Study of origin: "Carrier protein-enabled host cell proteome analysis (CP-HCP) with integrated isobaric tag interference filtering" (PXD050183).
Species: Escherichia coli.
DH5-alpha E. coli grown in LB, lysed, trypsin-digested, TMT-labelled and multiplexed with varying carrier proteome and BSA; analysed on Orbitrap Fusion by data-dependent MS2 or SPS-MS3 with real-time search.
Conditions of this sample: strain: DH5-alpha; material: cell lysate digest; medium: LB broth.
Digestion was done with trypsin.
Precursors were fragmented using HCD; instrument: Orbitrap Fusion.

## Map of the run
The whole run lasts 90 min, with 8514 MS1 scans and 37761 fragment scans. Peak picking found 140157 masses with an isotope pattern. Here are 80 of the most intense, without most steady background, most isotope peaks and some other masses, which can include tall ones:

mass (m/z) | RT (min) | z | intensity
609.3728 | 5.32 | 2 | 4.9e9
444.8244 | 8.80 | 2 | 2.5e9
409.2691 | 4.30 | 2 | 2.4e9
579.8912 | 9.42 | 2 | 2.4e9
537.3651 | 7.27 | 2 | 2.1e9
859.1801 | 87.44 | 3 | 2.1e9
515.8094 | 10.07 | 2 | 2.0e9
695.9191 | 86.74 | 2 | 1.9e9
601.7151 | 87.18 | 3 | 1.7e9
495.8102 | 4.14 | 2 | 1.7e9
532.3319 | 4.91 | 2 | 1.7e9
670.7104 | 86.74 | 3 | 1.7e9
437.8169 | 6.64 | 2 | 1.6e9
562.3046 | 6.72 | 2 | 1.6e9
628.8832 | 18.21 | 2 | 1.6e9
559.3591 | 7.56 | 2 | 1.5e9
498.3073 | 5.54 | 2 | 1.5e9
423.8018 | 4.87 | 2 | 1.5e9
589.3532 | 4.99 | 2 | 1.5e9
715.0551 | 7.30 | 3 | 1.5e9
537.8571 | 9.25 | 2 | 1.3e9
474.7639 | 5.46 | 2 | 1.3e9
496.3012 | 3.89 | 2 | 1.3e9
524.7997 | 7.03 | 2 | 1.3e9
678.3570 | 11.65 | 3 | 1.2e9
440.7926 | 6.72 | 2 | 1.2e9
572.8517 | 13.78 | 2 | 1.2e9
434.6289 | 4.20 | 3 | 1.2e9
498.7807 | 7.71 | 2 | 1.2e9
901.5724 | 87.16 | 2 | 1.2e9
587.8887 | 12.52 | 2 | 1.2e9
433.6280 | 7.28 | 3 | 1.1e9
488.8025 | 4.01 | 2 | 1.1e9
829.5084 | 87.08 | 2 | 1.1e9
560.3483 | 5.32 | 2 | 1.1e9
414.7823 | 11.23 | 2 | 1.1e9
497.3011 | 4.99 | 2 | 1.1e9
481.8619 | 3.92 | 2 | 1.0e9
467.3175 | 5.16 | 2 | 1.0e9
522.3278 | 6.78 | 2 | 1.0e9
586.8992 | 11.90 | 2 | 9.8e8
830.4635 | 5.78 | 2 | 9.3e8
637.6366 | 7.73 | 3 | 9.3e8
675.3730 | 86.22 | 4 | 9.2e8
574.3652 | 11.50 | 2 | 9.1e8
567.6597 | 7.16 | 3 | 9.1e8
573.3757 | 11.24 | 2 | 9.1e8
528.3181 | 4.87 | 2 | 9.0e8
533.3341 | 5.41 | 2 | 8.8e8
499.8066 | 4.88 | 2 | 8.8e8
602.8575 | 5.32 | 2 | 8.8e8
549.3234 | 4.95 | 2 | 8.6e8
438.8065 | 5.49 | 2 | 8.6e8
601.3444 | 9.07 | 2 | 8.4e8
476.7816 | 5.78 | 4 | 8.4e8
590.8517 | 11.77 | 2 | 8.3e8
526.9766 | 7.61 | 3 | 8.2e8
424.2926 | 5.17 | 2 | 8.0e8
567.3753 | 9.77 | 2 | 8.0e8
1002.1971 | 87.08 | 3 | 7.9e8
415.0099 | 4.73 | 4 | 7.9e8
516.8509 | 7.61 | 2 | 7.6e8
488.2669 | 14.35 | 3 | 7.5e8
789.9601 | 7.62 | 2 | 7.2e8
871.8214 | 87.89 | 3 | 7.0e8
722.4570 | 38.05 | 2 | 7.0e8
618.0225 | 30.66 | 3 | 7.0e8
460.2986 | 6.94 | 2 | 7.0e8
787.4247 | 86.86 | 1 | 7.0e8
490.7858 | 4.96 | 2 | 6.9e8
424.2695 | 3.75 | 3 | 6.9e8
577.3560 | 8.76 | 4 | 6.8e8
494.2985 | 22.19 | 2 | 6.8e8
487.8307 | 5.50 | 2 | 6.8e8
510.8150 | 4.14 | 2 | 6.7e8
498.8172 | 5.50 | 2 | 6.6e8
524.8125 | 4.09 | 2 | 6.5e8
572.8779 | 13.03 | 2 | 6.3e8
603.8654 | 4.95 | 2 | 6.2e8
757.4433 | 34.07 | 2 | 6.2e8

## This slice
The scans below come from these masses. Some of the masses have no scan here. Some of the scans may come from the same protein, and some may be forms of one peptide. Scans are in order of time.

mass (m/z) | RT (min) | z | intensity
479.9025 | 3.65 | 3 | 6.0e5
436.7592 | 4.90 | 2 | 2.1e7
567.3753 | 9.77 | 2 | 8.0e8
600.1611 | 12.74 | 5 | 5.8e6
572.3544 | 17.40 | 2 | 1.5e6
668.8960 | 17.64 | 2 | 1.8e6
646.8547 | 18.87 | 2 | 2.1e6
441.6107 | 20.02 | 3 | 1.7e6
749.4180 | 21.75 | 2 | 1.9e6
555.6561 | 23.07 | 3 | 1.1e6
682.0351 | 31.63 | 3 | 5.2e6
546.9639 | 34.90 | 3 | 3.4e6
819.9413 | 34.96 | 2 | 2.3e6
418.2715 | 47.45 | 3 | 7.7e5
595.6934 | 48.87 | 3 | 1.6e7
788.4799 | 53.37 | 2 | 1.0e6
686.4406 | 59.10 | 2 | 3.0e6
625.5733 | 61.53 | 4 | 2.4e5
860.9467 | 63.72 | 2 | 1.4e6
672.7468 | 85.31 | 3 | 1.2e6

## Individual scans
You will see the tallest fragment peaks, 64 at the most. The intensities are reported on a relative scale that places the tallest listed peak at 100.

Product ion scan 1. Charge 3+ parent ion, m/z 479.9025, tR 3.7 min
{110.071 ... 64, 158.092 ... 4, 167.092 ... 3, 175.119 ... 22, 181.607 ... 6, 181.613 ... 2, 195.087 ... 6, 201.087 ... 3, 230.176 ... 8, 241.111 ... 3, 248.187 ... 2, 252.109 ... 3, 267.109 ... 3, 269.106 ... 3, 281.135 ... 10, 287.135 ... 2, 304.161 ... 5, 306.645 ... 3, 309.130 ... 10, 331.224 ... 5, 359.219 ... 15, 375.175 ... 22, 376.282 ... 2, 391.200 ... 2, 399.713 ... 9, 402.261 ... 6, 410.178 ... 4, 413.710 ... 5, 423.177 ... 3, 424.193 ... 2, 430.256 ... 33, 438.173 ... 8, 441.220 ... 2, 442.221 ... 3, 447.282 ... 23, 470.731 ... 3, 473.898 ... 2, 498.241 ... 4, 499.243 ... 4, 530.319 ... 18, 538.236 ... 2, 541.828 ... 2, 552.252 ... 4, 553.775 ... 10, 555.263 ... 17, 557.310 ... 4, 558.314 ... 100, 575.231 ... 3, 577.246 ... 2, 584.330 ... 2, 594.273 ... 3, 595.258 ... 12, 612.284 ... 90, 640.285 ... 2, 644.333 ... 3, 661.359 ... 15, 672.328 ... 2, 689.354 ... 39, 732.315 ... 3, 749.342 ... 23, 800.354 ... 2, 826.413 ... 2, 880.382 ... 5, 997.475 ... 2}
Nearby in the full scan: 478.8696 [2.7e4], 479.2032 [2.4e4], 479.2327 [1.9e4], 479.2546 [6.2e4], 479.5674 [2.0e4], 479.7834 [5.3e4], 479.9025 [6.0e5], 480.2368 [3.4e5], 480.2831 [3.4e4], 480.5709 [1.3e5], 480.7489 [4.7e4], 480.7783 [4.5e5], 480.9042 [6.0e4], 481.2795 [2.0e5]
Top candidate: [TMT6plex]-EAQMHGGGHER [almost certain]
Source protein: Cysteine desulfurase IscS (iscS, P0A6B9)
Peaks accounted for:
110.071 imm(H)
158.092 y(1)-NH3+
167.092 internal HG-CO
175.119 y(1)+
195.087 internal HG
241.111 y(4)-NH3++
252.109 internal HGG
267.109 internal HE
269.106 internal MH
287.135 y(2)-NH3+
304.161 y(2)+
306.645 y(6)++
309.130 internal HGGG
331.224 a(1)+
359.219 b(1)+
375.175 y(7)++
402.261 a(2)+
413.710 b(5)++
424.193 y(3)-NH3+
430.256 b(2)+
441.220 y(3)+
442.221 b(6)++
470.731 b(7)++
473.898 parent-H2O+++
498.241 y(4)+
499.243 b(8)++
530.319 a(3)+
538.236 y(5)-NH3+
555.263 y(5)+
558.314 b(3)+
594.273 y(6)-H2O+
595.258 y(6)-NH3+
612.284 y(6)+
661.359 a(4)+
672.328 b(4)-NH3+
689.354 b(4)+
732.315 y(7)-NH3+
749.342 y(7)+
826.413 b(5)+
880.382 y(8)+
997.475 b(8)+

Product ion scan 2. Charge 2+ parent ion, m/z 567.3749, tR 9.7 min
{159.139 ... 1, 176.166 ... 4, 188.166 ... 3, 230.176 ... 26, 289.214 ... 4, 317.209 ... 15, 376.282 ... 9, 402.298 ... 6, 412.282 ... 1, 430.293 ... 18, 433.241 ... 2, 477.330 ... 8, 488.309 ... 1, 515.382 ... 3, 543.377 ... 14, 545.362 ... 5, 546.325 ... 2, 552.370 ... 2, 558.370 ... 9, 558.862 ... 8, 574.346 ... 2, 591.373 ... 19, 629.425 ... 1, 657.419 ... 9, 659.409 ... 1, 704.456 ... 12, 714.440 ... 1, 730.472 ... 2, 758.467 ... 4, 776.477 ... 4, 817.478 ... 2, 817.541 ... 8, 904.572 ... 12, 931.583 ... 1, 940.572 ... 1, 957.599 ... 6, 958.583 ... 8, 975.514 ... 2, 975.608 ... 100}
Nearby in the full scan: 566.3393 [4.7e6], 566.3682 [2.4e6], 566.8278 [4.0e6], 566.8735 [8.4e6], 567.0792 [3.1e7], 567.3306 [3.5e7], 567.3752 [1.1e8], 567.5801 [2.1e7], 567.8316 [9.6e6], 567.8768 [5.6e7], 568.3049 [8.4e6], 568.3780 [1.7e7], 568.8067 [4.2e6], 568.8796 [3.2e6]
Top candidate: [TMT6plex]-SIGSLAK[TMT6plex] [highly likely]
Source protein: Penicillin-binding protein 1B (mrcB, P02919)
Peaks accounted for:
289.214 a(1)+
317.209 b(1)+
376.282 y(1)+
402.298 a(2)+
412.282 b(2)-H2O+
430.293 b(2)+
543.377 y(3)-NH3+
558.370 parent-H2O++
558.862 parent-NH3++
574.346 b(4)+
629.425 y(4)-H2O+
704.456 y(5)+
730.472 a(6)+
758.467 b(6)+
817.541 y(6)+

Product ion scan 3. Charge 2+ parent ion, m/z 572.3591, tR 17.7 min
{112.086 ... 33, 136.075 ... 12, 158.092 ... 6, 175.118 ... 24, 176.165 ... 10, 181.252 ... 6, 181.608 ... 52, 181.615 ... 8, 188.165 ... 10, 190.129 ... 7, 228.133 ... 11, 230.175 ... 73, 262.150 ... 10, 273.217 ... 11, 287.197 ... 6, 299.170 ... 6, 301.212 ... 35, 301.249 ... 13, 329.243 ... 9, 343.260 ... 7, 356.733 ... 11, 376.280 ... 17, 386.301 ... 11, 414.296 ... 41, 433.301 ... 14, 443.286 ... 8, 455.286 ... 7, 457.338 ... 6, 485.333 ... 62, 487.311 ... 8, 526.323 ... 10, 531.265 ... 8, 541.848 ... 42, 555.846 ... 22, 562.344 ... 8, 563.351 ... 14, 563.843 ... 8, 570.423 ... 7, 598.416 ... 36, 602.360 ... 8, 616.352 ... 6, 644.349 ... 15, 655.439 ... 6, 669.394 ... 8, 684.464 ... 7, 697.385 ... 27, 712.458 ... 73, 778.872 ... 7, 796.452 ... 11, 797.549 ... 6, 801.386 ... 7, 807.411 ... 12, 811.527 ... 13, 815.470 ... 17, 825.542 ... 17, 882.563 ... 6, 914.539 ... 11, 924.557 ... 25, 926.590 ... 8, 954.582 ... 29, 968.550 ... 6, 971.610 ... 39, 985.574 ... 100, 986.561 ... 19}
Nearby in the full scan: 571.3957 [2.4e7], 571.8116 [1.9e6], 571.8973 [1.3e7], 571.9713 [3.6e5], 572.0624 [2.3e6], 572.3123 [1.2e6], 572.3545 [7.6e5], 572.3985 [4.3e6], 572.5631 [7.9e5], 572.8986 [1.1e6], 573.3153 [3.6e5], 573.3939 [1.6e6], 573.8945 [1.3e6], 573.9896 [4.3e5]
Top candidate: [TMT6plex]-VNVLGVASR [almost certain]
Source protein: GTP pyrophosphokinase (relA, P0AG22)
Peaks accounted for:
112.086 imm(R-NH3)
158.092 y(1)-NH3+
175.118 y(1)+
262.150 y(2)+
301.249 a(1)+
329.243 b(1)+
443.286 b(2)+
563.351 parent-H2O++
563.843 parent-NH3++
602.360 y(6)+
655.439 b(4)+
684.464 a(5)+
712.458 b(5)+
811.527 b(6)+
815.470 y(8)+
882.563 b(7)+

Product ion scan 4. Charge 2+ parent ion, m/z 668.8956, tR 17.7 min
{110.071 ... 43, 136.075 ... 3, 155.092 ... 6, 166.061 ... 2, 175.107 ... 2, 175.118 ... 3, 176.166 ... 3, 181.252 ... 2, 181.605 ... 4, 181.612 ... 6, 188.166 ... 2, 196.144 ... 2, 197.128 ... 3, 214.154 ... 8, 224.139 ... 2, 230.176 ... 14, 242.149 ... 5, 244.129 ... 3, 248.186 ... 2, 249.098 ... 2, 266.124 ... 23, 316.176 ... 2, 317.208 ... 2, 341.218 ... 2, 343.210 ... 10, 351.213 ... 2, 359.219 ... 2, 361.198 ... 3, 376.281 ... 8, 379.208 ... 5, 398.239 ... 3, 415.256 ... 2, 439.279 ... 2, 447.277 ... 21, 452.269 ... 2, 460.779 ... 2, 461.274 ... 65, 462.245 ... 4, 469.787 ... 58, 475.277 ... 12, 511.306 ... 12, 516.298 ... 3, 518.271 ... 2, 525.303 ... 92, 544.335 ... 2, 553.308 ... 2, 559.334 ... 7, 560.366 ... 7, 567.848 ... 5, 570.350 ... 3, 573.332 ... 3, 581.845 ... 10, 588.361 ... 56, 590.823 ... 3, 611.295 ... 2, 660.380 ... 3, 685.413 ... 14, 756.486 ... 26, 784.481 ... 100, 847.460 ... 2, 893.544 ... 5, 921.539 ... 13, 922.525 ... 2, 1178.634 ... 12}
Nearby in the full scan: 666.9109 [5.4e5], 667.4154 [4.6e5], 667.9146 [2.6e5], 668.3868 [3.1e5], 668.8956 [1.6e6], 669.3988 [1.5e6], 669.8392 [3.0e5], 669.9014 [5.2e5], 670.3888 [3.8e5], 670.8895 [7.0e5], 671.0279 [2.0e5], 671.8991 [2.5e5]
Top candidate: [TMT6plex]-SGTLPVHQIVG [almost certain]
Source protein: Cysteine desulfurase IscS (iscS, P0A6B9)
Peaks accounted for:
110.071 imm(H)
175.107 y(2)+
197.128 internal PV
214.154 internal QI-CO
242.149 internal QI
266.124 internal HQ
317.208 b(1)+
341.218 internal QIV
379.208 internal HQI
398.239 y(4)-H2O+
447.277 a(3)+
452.269 b(7)-H2O++
461.274 b(7)++
462.245 internal PVHQ
475.277 b(3)+
516.298 b(8)-H2O++
525.303 b(8)++
553.308 y(5)+
560.366 a(4)+
570.350 b(4)-H2O+
573.332 b(9)-NH3++
581.845 b(9)++
588.361 b(4)+
660.380 parent-NH3++
685.413 b(5)+
756.486 a(6)+
784.481 b(6)+
893.544 a(7)+
921.539 b(7)+

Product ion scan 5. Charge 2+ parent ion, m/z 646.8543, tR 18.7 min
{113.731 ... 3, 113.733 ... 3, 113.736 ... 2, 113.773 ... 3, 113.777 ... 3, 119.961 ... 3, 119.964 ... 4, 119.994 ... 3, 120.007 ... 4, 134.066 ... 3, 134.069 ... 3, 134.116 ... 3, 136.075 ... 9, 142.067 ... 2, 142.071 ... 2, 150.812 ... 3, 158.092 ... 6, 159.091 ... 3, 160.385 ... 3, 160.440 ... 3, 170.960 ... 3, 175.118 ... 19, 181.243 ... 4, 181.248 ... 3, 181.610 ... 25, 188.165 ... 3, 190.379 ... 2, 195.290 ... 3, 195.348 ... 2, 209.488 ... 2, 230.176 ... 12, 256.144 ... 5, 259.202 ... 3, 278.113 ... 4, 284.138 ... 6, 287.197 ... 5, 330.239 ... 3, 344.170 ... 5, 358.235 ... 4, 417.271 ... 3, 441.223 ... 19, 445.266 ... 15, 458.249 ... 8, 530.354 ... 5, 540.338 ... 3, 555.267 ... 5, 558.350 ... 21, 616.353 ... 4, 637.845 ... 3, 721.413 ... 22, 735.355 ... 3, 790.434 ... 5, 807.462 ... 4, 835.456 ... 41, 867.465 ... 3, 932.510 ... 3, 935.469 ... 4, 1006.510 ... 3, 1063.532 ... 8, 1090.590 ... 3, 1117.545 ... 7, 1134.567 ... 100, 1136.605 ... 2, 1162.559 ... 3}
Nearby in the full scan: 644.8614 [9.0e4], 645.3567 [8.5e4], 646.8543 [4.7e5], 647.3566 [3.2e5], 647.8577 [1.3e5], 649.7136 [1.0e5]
Top candidate: [TMT6plex]-GASIYNPWR [almost certain]
Source protein: Penicillin-binding protein 1B (mrcB, P02919)
Peaks accounted for:
136.075 imm(Y)
158.092 y(1)-NH3+
159.091 imm(W)
175.118 y(1)+
256.144 internal PW-CO
259.202 a(1)+
278.113 internal YN
284.138 internal PW
287.197 b(1)+
330.239 a(2)+
344.170 y(2)-NH3+
358.235 b(2)+
417.271 a(3)+
441.223 y(3)-NH3+
445.266 b(3)+
458.249 y(3)+
530.354 a(4)+
540.338 b(4)-H2O+
555.267 y(4)-NH3+
558.350 b(4)+
637.845 parent-H2O++
721.413 b(5)+
735.355 y(5)+
807.462 a(6)+
835.456 b(6)+
932.510 b(7)+
935.469 y(7)+
1006.510 y(8)+

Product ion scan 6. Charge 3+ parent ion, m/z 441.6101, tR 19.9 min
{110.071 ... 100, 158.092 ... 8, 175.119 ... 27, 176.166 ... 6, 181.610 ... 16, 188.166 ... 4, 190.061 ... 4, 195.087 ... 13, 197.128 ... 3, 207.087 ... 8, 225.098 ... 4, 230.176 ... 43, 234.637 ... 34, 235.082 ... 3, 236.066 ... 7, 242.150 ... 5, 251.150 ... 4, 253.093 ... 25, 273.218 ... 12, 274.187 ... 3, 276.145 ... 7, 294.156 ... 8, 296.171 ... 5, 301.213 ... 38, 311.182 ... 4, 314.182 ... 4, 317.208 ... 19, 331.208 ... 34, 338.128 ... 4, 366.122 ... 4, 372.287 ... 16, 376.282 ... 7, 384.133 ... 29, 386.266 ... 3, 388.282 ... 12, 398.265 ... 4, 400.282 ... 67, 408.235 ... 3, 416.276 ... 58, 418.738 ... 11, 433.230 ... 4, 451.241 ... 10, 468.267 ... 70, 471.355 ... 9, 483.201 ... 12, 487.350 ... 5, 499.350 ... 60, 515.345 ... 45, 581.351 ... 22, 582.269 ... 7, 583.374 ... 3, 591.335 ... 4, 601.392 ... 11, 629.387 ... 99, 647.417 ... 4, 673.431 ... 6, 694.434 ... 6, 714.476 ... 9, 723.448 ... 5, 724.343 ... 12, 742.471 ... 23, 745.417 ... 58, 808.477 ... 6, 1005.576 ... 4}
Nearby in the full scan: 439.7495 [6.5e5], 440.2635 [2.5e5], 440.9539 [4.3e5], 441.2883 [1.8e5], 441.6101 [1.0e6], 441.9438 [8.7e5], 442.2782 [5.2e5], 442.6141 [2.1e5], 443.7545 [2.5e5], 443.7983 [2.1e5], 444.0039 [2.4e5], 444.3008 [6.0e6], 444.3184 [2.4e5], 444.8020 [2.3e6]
Top candidate: [TMT6plex]-SVVNLIHGVR [almost certain]
Source protein: GTP pyrophosphokinase (relA, P0AG22)
Peaks accounted for:
110.071 imm(H)
158.092 y(1)-NH3+
175.119 y(1)+
195.087 internal HG
234.637 y(4)++
251.150 internal IH
274.187 y(2)+
294.156 internal HGV
314.182 y(3)-NH3+
331.208 y(3)+
451.241 y(4)-NH3+
468.267 y(4)+
581.351 y(5)+
629.387 b(4)+
694.434 y(6)+
742.471 b(5)+
808.477 y(7)+

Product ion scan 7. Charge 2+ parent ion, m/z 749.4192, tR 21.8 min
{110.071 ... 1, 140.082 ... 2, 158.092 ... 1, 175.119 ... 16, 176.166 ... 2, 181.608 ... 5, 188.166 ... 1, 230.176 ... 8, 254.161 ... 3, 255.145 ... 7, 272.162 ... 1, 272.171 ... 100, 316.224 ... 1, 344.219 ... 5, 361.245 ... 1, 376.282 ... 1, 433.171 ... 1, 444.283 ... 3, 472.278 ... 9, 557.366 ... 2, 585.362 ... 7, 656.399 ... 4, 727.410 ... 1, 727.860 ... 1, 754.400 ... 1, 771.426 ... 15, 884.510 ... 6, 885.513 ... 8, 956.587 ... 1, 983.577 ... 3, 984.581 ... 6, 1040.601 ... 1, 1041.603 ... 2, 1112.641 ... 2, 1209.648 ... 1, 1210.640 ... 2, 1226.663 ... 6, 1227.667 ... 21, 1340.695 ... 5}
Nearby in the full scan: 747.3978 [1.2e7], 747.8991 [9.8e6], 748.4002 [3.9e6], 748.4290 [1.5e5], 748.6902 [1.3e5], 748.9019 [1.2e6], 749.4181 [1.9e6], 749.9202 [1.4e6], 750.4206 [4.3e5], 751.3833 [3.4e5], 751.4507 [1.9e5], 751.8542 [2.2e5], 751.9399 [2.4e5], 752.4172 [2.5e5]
Top candidate: [TMT6plex]-NQIADLVGADPR [almost certain]
Source protein: Cysteine desulfurase IscS (iscS, P0A6B9)
Peaks accounted for:
158.092 y(1)-NH3+
175.119 y(1)+
254.161 y(2)-H2O+
255.145 y(2)-NH3+
272.171 y(2)+
316.224 a(1)+
344.219 b(1)+
444.283 a(2)+
472.278 b(2)+
557.366 a(3)+
585.362 b(3)+
656.399 b(4)+
727.410 y(7)+
754.400 b(5)-NH3+
771.426 b(5)+
884.510 b(6)+
983.577 b(7)+
1040.601 b(8)+
1209.648 b(10)-NH3+
1226.663 b(10)+

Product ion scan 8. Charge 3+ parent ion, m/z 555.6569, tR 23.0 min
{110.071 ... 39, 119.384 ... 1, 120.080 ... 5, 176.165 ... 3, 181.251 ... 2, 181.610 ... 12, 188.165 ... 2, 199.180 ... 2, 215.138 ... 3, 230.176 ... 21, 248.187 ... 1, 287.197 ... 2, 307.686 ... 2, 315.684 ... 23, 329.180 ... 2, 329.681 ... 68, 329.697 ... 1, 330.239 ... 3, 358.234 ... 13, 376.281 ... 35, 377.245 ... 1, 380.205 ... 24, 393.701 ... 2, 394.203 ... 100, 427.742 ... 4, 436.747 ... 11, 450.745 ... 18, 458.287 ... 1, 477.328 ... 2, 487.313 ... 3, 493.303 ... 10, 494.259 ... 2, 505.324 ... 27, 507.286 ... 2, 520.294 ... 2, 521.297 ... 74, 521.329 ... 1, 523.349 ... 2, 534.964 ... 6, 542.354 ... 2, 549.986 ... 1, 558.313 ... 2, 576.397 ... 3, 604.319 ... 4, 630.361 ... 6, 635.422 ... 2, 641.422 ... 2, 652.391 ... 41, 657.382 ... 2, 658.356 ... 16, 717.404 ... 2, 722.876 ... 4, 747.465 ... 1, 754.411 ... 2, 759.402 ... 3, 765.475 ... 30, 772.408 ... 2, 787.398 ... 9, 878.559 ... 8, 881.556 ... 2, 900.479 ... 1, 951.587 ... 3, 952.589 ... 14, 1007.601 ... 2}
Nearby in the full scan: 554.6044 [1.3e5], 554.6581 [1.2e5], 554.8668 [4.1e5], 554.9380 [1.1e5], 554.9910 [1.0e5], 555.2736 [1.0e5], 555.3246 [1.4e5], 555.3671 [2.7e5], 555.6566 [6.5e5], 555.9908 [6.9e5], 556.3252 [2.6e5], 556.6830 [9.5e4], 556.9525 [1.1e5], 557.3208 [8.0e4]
Top candidate: [TMT6plex]-GAYHEILFEK[TMT6plex] [almost certain]
Source protein: Lysophospholipase L2 (pldB, P07000)
Peaks accounted for:
110.071 imm(H)
120.080 imm(F)
287.197 b(1)+
329.681 b(4)++
330.239 a(2)+
358.234 b(2)+
376.281 y(1)+
394.203 b(5)++
450.745 b(6)++
487.313 y(2)-H2O+
493.303 a(3)+
505.324 y(2)+
507.286 b(7)++
521.297 b(3)+
549.986 parent-NH3+++
630.361 a(4)+
652.391 y(3)+
658.356 b(4)+
747.465 y(4)-H2O+
759.402 a(5)+
765.475 y(4)+
787.398 b(5)+
878.559 y(5)+
900.479 b(6)+
1007.601 y(6)+

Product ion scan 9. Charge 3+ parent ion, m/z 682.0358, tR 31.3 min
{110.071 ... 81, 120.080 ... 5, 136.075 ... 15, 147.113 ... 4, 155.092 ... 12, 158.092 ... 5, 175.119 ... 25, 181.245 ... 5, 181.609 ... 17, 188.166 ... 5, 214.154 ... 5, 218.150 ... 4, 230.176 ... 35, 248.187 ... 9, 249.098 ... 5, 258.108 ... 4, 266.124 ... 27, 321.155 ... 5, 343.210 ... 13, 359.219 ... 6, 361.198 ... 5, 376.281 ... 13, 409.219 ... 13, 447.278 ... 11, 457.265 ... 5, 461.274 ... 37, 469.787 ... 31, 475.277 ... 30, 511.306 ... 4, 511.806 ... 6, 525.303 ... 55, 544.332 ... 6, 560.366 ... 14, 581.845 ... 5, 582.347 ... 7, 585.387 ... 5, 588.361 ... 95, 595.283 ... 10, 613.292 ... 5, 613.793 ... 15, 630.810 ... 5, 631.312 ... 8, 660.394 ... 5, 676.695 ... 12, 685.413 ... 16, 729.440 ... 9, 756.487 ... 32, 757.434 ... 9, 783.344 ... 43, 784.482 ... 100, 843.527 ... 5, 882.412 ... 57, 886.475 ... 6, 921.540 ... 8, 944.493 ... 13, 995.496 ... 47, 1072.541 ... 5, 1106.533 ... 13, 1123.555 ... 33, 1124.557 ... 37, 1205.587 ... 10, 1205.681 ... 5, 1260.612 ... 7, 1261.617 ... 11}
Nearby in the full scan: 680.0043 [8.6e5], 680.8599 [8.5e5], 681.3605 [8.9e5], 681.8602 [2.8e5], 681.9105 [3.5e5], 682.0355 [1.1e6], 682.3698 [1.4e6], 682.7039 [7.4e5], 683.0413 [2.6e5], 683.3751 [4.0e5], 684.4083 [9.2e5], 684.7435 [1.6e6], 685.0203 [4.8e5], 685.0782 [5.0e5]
Compared with scan 4, this peptide measures about 707.31 Da heavier. Shared peaks include scan 4's b(4)+, b(5)+, b(6)+, b(7)+, b(7)++, b(8)++ and b(9)++. Moved by the same mass: that scan's y(2)+ to 882.412 (y(8)+ here), y(5)+ to 1260.612 (y(11)+ here).
Top candidate: [TMT6plex]-SGTLPVHQIVGMGEAYR [almost certain]
Source protein: Cysteine desulfurase IscS (iscS, P0A6B9)
Peaks accounted for:
110.071 imm(H)
136.075 imm(Y)
158.092 y(1)-NH3+
175.119 y(1)+
258.108 internal GEA
266.124 internal HQ
321.155 y(2)-NH3+
409.219 y(3)+
447.278 a(3)+
457.265 b(3)-H2O+
461.274 b(7)++
525.303 b(8)++
581.845 b(9)++
588.361 b(4)+
595.283 y(5)+
630.810 y(11)++
685.413 b(5)+
783.344 y(7)+
784.482 b(6)+
882.412 y(8)+
921.540 b(7)+
995.496 y(9)+
1106.533 y(10)-NH3+
1123.555 y(10)+
1124.557 y(10)+ iso1
1260.612 y(11)+
1261.617 y(11)+ iso1

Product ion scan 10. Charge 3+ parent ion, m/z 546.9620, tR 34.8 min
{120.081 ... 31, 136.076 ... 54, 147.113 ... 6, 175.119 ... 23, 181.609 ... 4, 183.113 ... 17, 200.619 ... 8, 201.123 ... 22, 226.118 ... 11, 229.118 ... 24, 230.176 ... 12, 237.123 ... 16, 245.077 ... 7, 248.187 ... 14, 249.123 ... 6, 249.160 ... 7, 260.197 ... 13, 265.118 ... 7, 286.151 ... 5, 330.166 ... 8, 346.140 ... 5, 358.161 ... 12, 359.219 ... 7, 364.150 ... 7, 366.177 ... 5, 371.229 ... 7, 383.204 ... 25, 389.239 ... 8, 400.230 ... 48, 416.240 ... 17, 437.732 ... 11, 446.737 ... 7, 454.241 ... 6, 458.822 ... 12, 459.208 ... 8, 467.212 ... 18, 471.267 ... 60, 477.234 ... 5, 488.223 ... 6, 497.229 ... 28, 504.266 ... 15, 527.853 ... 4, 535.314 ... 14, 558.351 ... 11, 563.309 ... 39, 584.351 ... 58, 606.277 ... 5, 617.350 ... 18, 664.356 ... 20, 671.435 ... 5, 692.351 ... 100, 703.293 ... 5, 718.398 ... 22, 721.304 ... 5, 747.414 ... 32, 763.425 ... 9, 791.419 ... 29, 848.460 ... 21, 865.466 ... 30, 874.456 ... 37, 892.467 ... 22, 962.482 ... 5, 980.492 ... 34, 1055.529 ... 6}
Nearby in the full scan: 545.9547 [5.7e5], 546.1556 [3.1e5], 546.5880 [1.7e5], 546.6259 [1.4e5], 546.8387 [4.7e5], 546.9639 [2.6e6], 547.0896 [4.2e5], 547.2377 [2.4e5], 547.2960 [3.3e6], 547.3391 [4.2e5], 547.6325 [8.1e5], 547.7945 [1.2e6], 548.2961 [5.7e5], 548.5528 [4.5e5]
Top candidate: [TMT6plex]-EGFEVTYLAPQR [almost certain]
Source protein: Cysteine desulfurase IscS (iscS, P0A6B9)
Peaks accounted for:
120.081 imm(F)
136.076 imm(Y)
175.119 y(1)+
183.113 internal VT-H2O
200.619 y(3)++
201.123 internal VT
226.118 internal PQ
229.118 internal EV
237.123 internal TY-CO
265.118 internal TY
286.151 y(2)-NH3+
330.166 internal EVT
359.219 b(1)+
383.204 y(3)-NH3+
400.230 y(3)+
416.240 b(2)+
454.241 y(4)-NH3+
471.267 y(4)+
477.234 internal FEVT
535.314 a(3)+
563.309 b(3)+
584.351 y(5)+
664.356 a(4)+
692.351 b(4)+
747.414 y(6)+
763.425 a(5)+
791.419 b(5)+
848.460 y(7)+
874.456 b(6)-H2O+
892.467 b(6)+
1055.529 b(7)+

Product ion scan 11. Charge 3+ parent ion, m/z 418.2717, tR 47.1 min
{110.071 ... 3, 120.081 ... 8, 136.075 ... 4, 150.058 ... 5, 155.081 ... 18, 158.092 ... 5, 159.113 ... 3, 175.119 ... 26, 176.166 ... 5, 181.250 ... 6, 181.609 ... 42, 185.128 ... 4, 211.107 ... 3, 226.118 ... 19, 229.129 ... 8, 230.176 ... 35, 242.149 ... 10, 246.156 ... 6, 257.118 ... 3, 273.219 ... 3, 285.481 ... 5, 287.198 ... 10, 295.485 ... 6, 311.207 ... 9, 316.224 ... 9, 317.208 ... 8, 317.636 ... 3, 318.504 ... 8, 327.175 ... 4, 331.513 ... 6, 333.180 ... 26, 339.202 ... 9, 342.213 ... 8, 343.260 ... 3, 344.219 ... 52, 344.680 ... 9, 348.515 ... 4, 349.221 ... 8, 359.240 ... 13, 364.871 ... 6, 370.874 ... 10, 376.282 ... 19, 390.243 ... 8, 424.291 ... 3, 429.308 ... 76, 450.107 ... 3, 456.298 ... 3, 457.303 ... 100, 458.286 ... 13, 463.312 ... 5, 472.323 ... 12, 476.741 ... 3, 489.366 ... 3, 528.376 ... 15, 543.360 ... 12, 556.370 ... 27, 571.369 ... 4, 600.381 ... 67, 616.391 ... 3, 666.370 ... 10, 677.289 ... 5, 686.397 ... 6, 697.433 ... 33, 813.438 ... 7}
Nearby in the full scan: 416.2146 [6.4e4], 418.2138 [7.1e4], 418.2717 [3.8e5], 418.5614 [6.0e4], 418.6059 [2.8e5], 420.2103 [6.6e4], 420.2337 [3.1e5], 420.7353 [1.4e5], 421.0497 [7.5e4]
Top candidate: [TMT6plex]-GGLVPGALLAR [almost certain]
Source protein: Xanthine-guanine phosphoribosyltransferase (gpt, P0A9M6)
Peaks accounted for:
155.081 internal PG
158.092 y(1)-NH3+
175.119 y(1)+
185.128 internal AL
226.118 internal PGA
229.129 y(2)-NH3+
242.149 internal GAL
246.156 y(2)+
339.202 internal PGAL
342.213 y(3)-NH3+
349.221 y(7)++
359.240 y(3)+
390.243 y(8)-NH3++
472.323 y(4)+
543.360 y(5)+
556.370 b(4)+
600.381 y(6)+
697.433 y(7)+

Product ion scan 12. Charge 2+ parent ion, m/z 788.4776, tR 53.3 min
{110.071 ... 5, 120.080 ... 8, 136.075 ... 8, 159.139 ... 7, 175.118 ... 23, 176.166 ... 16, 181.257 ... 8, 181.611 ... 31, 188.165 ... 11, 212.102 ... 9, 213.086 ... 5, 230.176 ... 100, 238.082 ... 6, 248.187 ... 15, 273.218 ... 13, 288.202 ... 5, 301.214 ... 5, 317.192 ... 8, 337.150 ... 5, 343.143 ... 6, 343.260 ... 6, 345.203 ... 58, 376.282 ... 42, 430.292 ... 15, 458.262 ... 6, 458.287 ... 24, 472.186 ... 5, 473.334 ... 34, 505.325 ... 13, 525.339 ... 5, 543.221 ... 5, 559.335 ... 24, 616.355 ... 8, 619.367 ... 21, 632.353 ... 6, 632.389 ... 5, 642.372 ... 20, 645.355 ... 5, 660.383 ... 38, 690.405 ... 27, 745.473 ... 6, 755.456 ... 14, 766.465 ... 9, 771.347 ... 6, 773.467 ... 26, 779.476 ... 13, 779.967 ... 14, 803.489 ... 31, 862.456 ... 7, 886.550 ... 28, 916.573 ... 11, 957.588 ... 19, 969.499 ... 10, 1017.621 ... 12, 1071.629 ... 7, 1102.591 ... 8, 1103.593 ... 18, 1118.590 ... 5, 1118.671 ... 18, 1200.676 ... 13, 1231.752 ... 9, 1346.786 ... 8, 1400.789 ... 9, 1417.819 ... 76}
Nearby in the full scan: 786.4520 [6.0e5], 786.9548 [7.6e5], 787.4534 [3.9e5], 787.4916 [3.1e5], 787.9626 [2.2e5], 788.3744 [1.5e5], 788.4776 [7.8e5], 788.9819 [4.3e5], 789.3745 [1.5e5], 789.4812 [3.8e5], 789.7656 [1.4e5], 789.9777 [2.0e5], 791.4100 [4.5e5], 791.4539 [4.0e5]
Top candidate: [TMT6plex]-DITTILANEK[TMT6plex] [almost certain]
Source protein: GTP pyrophosphokinase (relA, P0AG22)
Peaks accounted for:
345.203 b(1)+
376.282 y(1)+
430.292 a(2)+
458.287 b(2)+
505.325 y(2)+
559.335 b(3)+
619.367 y(3)+
632.389 a(4)+
642.372 b(4)-H2O+
660.383 b(4)+
690.405 y(4)+
745.473 a(5)+
755.456 b(5)-H2O+
773.467 b(5)+
779.476 parent-H2O++
779.967 parent-NH3++
803.489 y(5)+
886.550 b(6)+
916.573 y(6)+
957.588 b(7)+
1017.621 y(7)+
1071.629 b(8)+
1118.671 y(8)+
1200.676 b(9)+
1231.752 y(9)+

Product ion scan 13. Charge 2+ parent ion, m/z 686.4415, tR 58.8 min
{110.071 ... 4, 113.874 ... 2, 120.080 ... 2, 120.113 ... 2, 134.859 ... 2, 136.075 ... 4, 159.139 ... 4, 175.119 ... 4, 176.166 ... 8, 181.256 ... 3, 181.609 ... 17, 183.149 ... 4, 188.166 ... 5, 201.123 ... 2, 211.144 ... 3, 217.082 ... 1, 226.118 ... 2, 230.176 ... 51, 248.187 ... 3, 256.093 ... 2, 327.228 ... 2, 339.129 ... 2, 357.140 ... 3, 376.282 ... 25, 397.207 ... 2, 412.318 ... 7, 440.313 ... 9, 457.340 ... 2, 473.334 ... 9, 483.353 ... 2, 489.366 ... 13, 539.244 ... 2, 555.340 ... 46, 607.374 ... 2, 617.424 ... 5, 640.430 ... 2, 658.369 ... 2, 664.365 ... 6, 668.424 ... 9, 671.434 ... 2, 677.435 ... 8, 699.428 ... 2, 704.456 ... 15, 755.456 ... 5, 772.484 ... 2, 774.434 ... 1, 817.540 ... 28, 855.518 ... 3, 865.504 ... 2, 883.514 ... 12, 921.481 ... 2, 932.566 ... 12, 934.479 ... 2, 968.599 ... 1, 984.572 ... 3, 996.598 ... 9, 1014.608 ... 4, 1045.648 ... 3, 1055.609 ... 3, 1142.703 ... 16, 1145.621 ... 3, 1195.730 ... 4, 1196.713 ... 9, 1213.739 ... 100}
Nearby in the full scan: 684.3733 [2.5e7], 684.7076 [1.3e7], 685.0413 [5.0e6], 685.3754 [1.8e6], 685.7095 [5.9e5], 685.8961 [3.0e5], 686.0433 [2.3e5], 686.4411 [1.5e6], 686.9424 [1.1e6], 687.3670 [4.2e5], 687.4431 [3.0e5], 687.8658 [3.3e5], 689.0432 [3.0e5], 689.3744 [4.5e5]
Top candidate: [TMT6plex]-PIDLSQLK[TMT6plex] [almost certain]
Source protein: Cysteine desulfurase IscS (iscS, P0A6B9)
Peaks accounted for:
327.228 b(1)+
376.282 y(1)+
412.318 a(2)+
440.313 b(2)+
489.366 y(2)+
555.340 b(3)+
617.424 y(3)+
640.430 a(4)+
668.424 b(4)+
677.435 parent-H2O++
704.456 y(4)+
755.456 b(5)+
817.540 y(5)+
855.518 a(6)+
865.504 b(6)-H2O+
883.514 b(6)+
932.566 y(6)+
968.599 a(7)+
996.598 b(7)+
1045.648 y(7)+

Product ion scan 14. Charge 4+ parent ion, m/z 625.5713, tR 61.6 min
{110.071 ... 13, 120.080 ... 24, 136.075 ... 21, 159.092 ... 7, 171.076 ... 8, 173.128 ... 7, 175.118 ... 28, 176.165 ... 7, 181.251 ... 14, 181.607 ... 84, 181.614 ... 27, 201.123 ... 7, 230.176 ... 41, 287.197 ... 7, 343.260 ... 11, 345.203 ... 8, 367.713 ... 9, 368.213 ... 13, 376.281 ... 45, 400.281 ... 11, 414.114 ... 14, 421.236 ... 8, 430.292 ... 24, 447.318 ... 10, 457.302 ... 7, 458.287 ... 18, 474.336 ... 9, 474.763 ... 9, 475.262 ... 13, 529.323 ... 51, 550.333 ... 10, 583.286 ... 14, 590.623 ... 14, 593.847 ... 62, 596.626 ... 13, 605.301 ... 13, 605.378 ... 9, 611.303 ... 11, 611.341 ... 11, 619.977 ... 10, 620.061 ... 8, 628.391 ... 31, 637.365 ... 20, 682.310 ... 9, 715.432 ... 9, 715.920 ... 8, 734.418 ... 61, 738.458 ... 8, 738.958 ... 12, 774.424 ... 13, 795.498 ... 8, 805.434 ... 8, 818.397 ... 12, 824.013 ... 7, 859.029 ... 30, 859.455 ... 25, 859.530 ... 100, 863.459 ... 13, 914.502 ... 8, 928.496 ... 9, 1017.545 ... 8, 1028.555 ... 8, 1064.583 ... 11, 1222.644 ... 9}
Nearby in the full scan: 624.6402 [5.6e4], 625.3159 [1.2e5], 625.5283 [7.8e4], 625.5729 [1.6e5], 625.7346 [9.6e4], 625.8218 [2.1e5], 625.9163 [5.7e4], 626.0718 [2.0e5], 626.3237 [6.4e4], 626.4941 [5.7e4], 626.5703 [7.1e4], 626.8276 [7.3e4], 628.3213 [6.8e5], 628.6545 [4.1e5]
Top candidate: [TMT6plex]-DLAVSSGSAC[Carbamidomethyl]TSASLEPSYVLR [almost certain]
Source protein: Cysteine desulfurase IscS (iscS, P0A6B9)
Peaks accounted for:
136.075 imm(Y)
175.118 y(1)+
345.203 b(1)+
367.713 y(6)++
430.292 a(2)+
458.287 b(2)+
529.323 b(3)+
550.333 y(4)+
628.391 b(4)+
637.365 y(5)+
715.432 b(5)+
734.418 y(6)+
863.459 y(7)+
928.496 b(8)-H2O+
1017.545 b(9)+

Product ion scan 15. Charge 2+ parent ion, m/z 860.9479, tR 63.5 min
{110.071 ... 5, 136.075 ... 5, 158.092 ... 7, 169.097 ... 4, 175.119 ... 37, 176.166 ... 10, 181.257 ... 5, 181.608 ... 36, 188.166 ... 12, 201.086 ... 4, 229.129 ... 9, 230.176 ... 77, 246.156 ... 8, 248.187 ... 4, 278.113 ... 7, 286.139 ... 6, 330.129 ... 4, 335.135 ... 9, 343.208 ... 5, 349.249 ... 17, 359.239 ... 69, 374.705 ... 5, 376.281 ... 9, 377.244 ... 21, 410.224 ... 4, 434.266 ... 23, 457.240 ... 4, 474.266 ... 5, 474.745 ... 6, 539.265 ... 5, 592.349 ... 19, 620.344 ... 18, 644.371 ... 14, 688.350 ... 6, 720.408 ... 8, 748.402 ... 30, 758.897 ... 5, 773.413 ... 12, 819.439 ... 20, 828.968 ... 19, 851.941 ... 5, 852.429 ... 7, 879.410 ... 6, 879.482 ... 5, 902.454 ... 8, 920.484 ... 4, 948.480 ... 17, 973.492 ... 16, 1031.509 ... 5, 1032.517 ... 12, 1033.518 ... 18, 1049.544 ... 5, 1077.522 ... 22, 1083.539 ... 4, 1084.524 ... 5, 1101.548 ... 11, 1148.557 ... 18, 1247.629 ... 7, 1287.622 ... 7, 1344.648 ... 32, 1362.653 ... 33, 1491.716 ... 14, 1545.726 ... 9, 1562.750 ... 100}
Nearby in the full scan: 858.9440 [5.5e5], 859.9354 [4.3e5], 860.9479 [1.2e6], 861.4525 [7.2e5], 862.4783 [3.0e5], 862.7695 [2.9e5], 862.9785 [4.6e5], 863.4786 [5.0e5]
Top candidate: [TMT6plex]-FGWQAEEAVDIAR [almost certain]
Source protein: Cysteine desulfurase IscS (iscS, P0A6B9)
Peaks accounted for:
158.092 y(1)-NH3+
175.119 y(1)+
201.086 internal AE
229.129 y(2)-NH3+
246.156 y(2)+
286.139 internal AVD
330.129 internal AEE
349.249 a(1)+
359.239 y(3)+
377.244 b(1)+
434.266 b(2)+
457.240 y(4)-NH3+
474.266 y(4)+
592.349 a(3)+
620.344 b(3)+
644.371 y(6)+
748.402 b(4)+
773.413 y(7)+
819.439 b(5)+
851.941 parent-H2O++
852.429 parent-NH3++
902.454 y(8)+
920.484 a(6)+
948.480 b(6)+
973.492 y(9)+
1077.522 b(7)+
1083.539 y(10)-H2O+
1084.524 y(10)-NH3+
1101.548 y(10)+
1148.557 b(8)+
1247.629 b(9)+
1287.622 y(11)+
1344.648 y(12)+
1362.653 b(10)+

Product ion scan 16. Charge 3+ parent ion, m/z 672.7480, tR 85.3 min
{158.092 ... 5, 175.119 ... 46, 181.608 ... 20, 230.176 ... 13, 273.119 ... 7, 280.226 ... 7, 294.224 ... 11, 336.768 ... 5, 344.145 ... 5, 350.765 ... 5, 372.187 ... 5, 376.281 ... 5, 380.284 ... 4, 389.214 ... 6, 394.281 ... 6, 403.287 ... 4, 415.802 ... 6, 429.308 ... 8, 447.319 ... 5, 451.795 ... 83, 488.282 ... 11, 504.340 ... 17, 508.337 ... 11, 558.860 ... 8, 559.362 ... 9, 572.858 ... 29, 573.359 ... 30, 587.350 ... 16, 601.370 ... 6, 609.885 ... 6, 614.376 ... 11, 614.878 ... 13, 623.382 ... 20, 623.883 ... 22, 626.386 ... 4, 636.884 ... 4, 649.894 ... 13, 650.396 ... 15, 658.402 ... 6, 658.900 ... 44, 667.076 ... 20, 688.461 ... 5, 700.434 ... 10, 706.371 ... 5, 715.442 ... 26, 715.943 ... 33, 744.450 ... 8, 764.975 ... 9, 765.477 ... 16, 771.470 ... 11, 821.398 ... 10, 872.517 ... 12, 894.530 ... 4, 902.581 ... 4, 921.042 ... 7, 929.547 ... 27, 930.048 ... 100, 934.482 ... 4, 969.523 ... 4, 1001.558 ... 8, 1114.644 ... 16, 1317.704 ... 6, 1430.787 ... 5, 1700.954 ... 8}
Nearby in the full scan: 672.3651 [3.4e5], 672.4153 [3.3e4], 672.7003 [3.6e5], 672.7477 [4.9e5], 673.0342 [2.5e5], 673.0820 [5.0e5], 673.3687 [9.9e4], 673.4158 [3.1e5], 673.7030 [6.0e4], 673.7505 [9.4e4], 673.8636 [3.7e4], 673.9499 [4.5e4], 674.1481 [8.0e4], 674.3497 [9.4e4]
Top candidate: [TMT6plex]-K[TMT6plex]LSDLETAIVVVDR [almost certain]
Source protein: Penicillin-binding protein 1B (mrcB, P02919)
Peaks accounted for:
158.092 y(1)-NH3+
175.119 y(1)+
273.119 y(2)-NH3+
294.224 b(1)++
350.765 b(2)++
372.187 y(3)-NH3+
389.214 y(3)+
394.281 b(3)++
451.795 b(4)++
488.282 y(4)+
508.337 b(5)++
572.858 b(6)++
573.359 b(6)++ iso1
587.350 y(5)+
614.376 b(7)-H2O++
614.878 b(7)-NH3++
623.382 b(7)++
623.883 b(7)++ iso1
649.894 b(8)-H2O++
650.396 b(8)-NH3++
658.900 b(8)++
667.076 parent-NH3+++
700.434 y(6)+
715.442 b(9)++
715.943 b(9)++ iso1
764.975 b(10)++
771.470 y(7)+
872.517 y(8)+
902.581 b(4)+
1001.558 y(9)+
1114.644 y(10)+

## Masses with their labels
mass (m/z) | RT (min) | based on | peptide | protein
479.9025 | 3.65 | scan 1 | [TMT6plex]-EAQMHGGGHER | iscS
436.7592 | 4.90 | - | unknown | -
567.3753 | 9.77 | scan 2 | [TMT6plex]-SIGSLAK[TMT6plex] | mrcB
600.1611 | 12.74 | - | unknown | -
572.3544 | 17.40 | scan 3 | [TMT6plex]-VNVLGVASR | relA
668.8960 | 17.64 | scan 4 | [TMT6plex]-SGTLPVHQIVG | iscS
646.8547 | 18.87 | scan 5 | [TMT6plex]-GASIYNPWR | mrcB
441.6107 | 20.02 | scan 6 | [TMT6plex]-SVVNLIHGVR | relA
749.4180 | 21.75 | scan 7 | [TMT6plex]-NQIADLVGADPR | iscS
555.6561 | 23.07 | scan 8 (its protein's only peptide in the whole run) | [TMT6plex]-GAYHEILFEK[TMT6plex] | pldB (rests on one peptide)
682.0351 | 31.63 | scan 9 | [TMT6plex]-SGTLPVHQIVGMGEAYR | iscS
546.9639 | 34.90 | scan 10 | [TMT6plex]-EGFEVTYLAPQR | iscS
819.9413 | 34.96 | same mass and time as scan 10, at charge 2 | [TMT6plex]-EGFEVTYLAPQR | iscS
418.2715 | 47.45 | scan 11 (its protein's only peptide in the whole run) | [TMT6plex]-GGLVPGALLAR | gpt (rests on one peptide)
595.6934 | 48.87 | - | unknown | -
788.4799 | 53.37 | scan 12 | [TMT6plex]-DITTILANEK[TMT6plex] | relA
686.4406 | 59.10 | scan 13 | [TMT6plex]-PIDLSQLK[TMT6plex] | iscS
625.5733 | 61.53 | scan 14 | [TMT6plex]-DLAVSSGSAC[Carbamidomethyl]TSASLEPSYVLR | iscS
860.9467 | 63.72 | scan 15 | [TMT6plex]-FGWQAEEAVDIAR | iscS
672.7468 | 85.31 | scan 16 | [TMT6plex]-K[TMT6plex]LSDLETAIVVVDR | mrcB

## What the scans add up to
- Scans 1, 4, 7, 9, 10, 13, 14 and 15: 8 peptides of Cysteine desulfurase IscS (iscS, P0A6B9). These scans cover residues 43-67, 117-128, 189-196, 227-237, 241-257 and 319-340 of its 404 residues.
- Scans 2, 5 and 16: 3 peptides of Penicillin-binding protein 1B (mrcB, P02919). These scans cover residues 356-364, 466-479 and 507-513 of its 844 residues.
- Scans 3, 6 and 12: 3 peptides of GTP pyrophosphokinase (relA, P0AG22). These scans cover residues 102-111 and 682-700 of its 744 residues.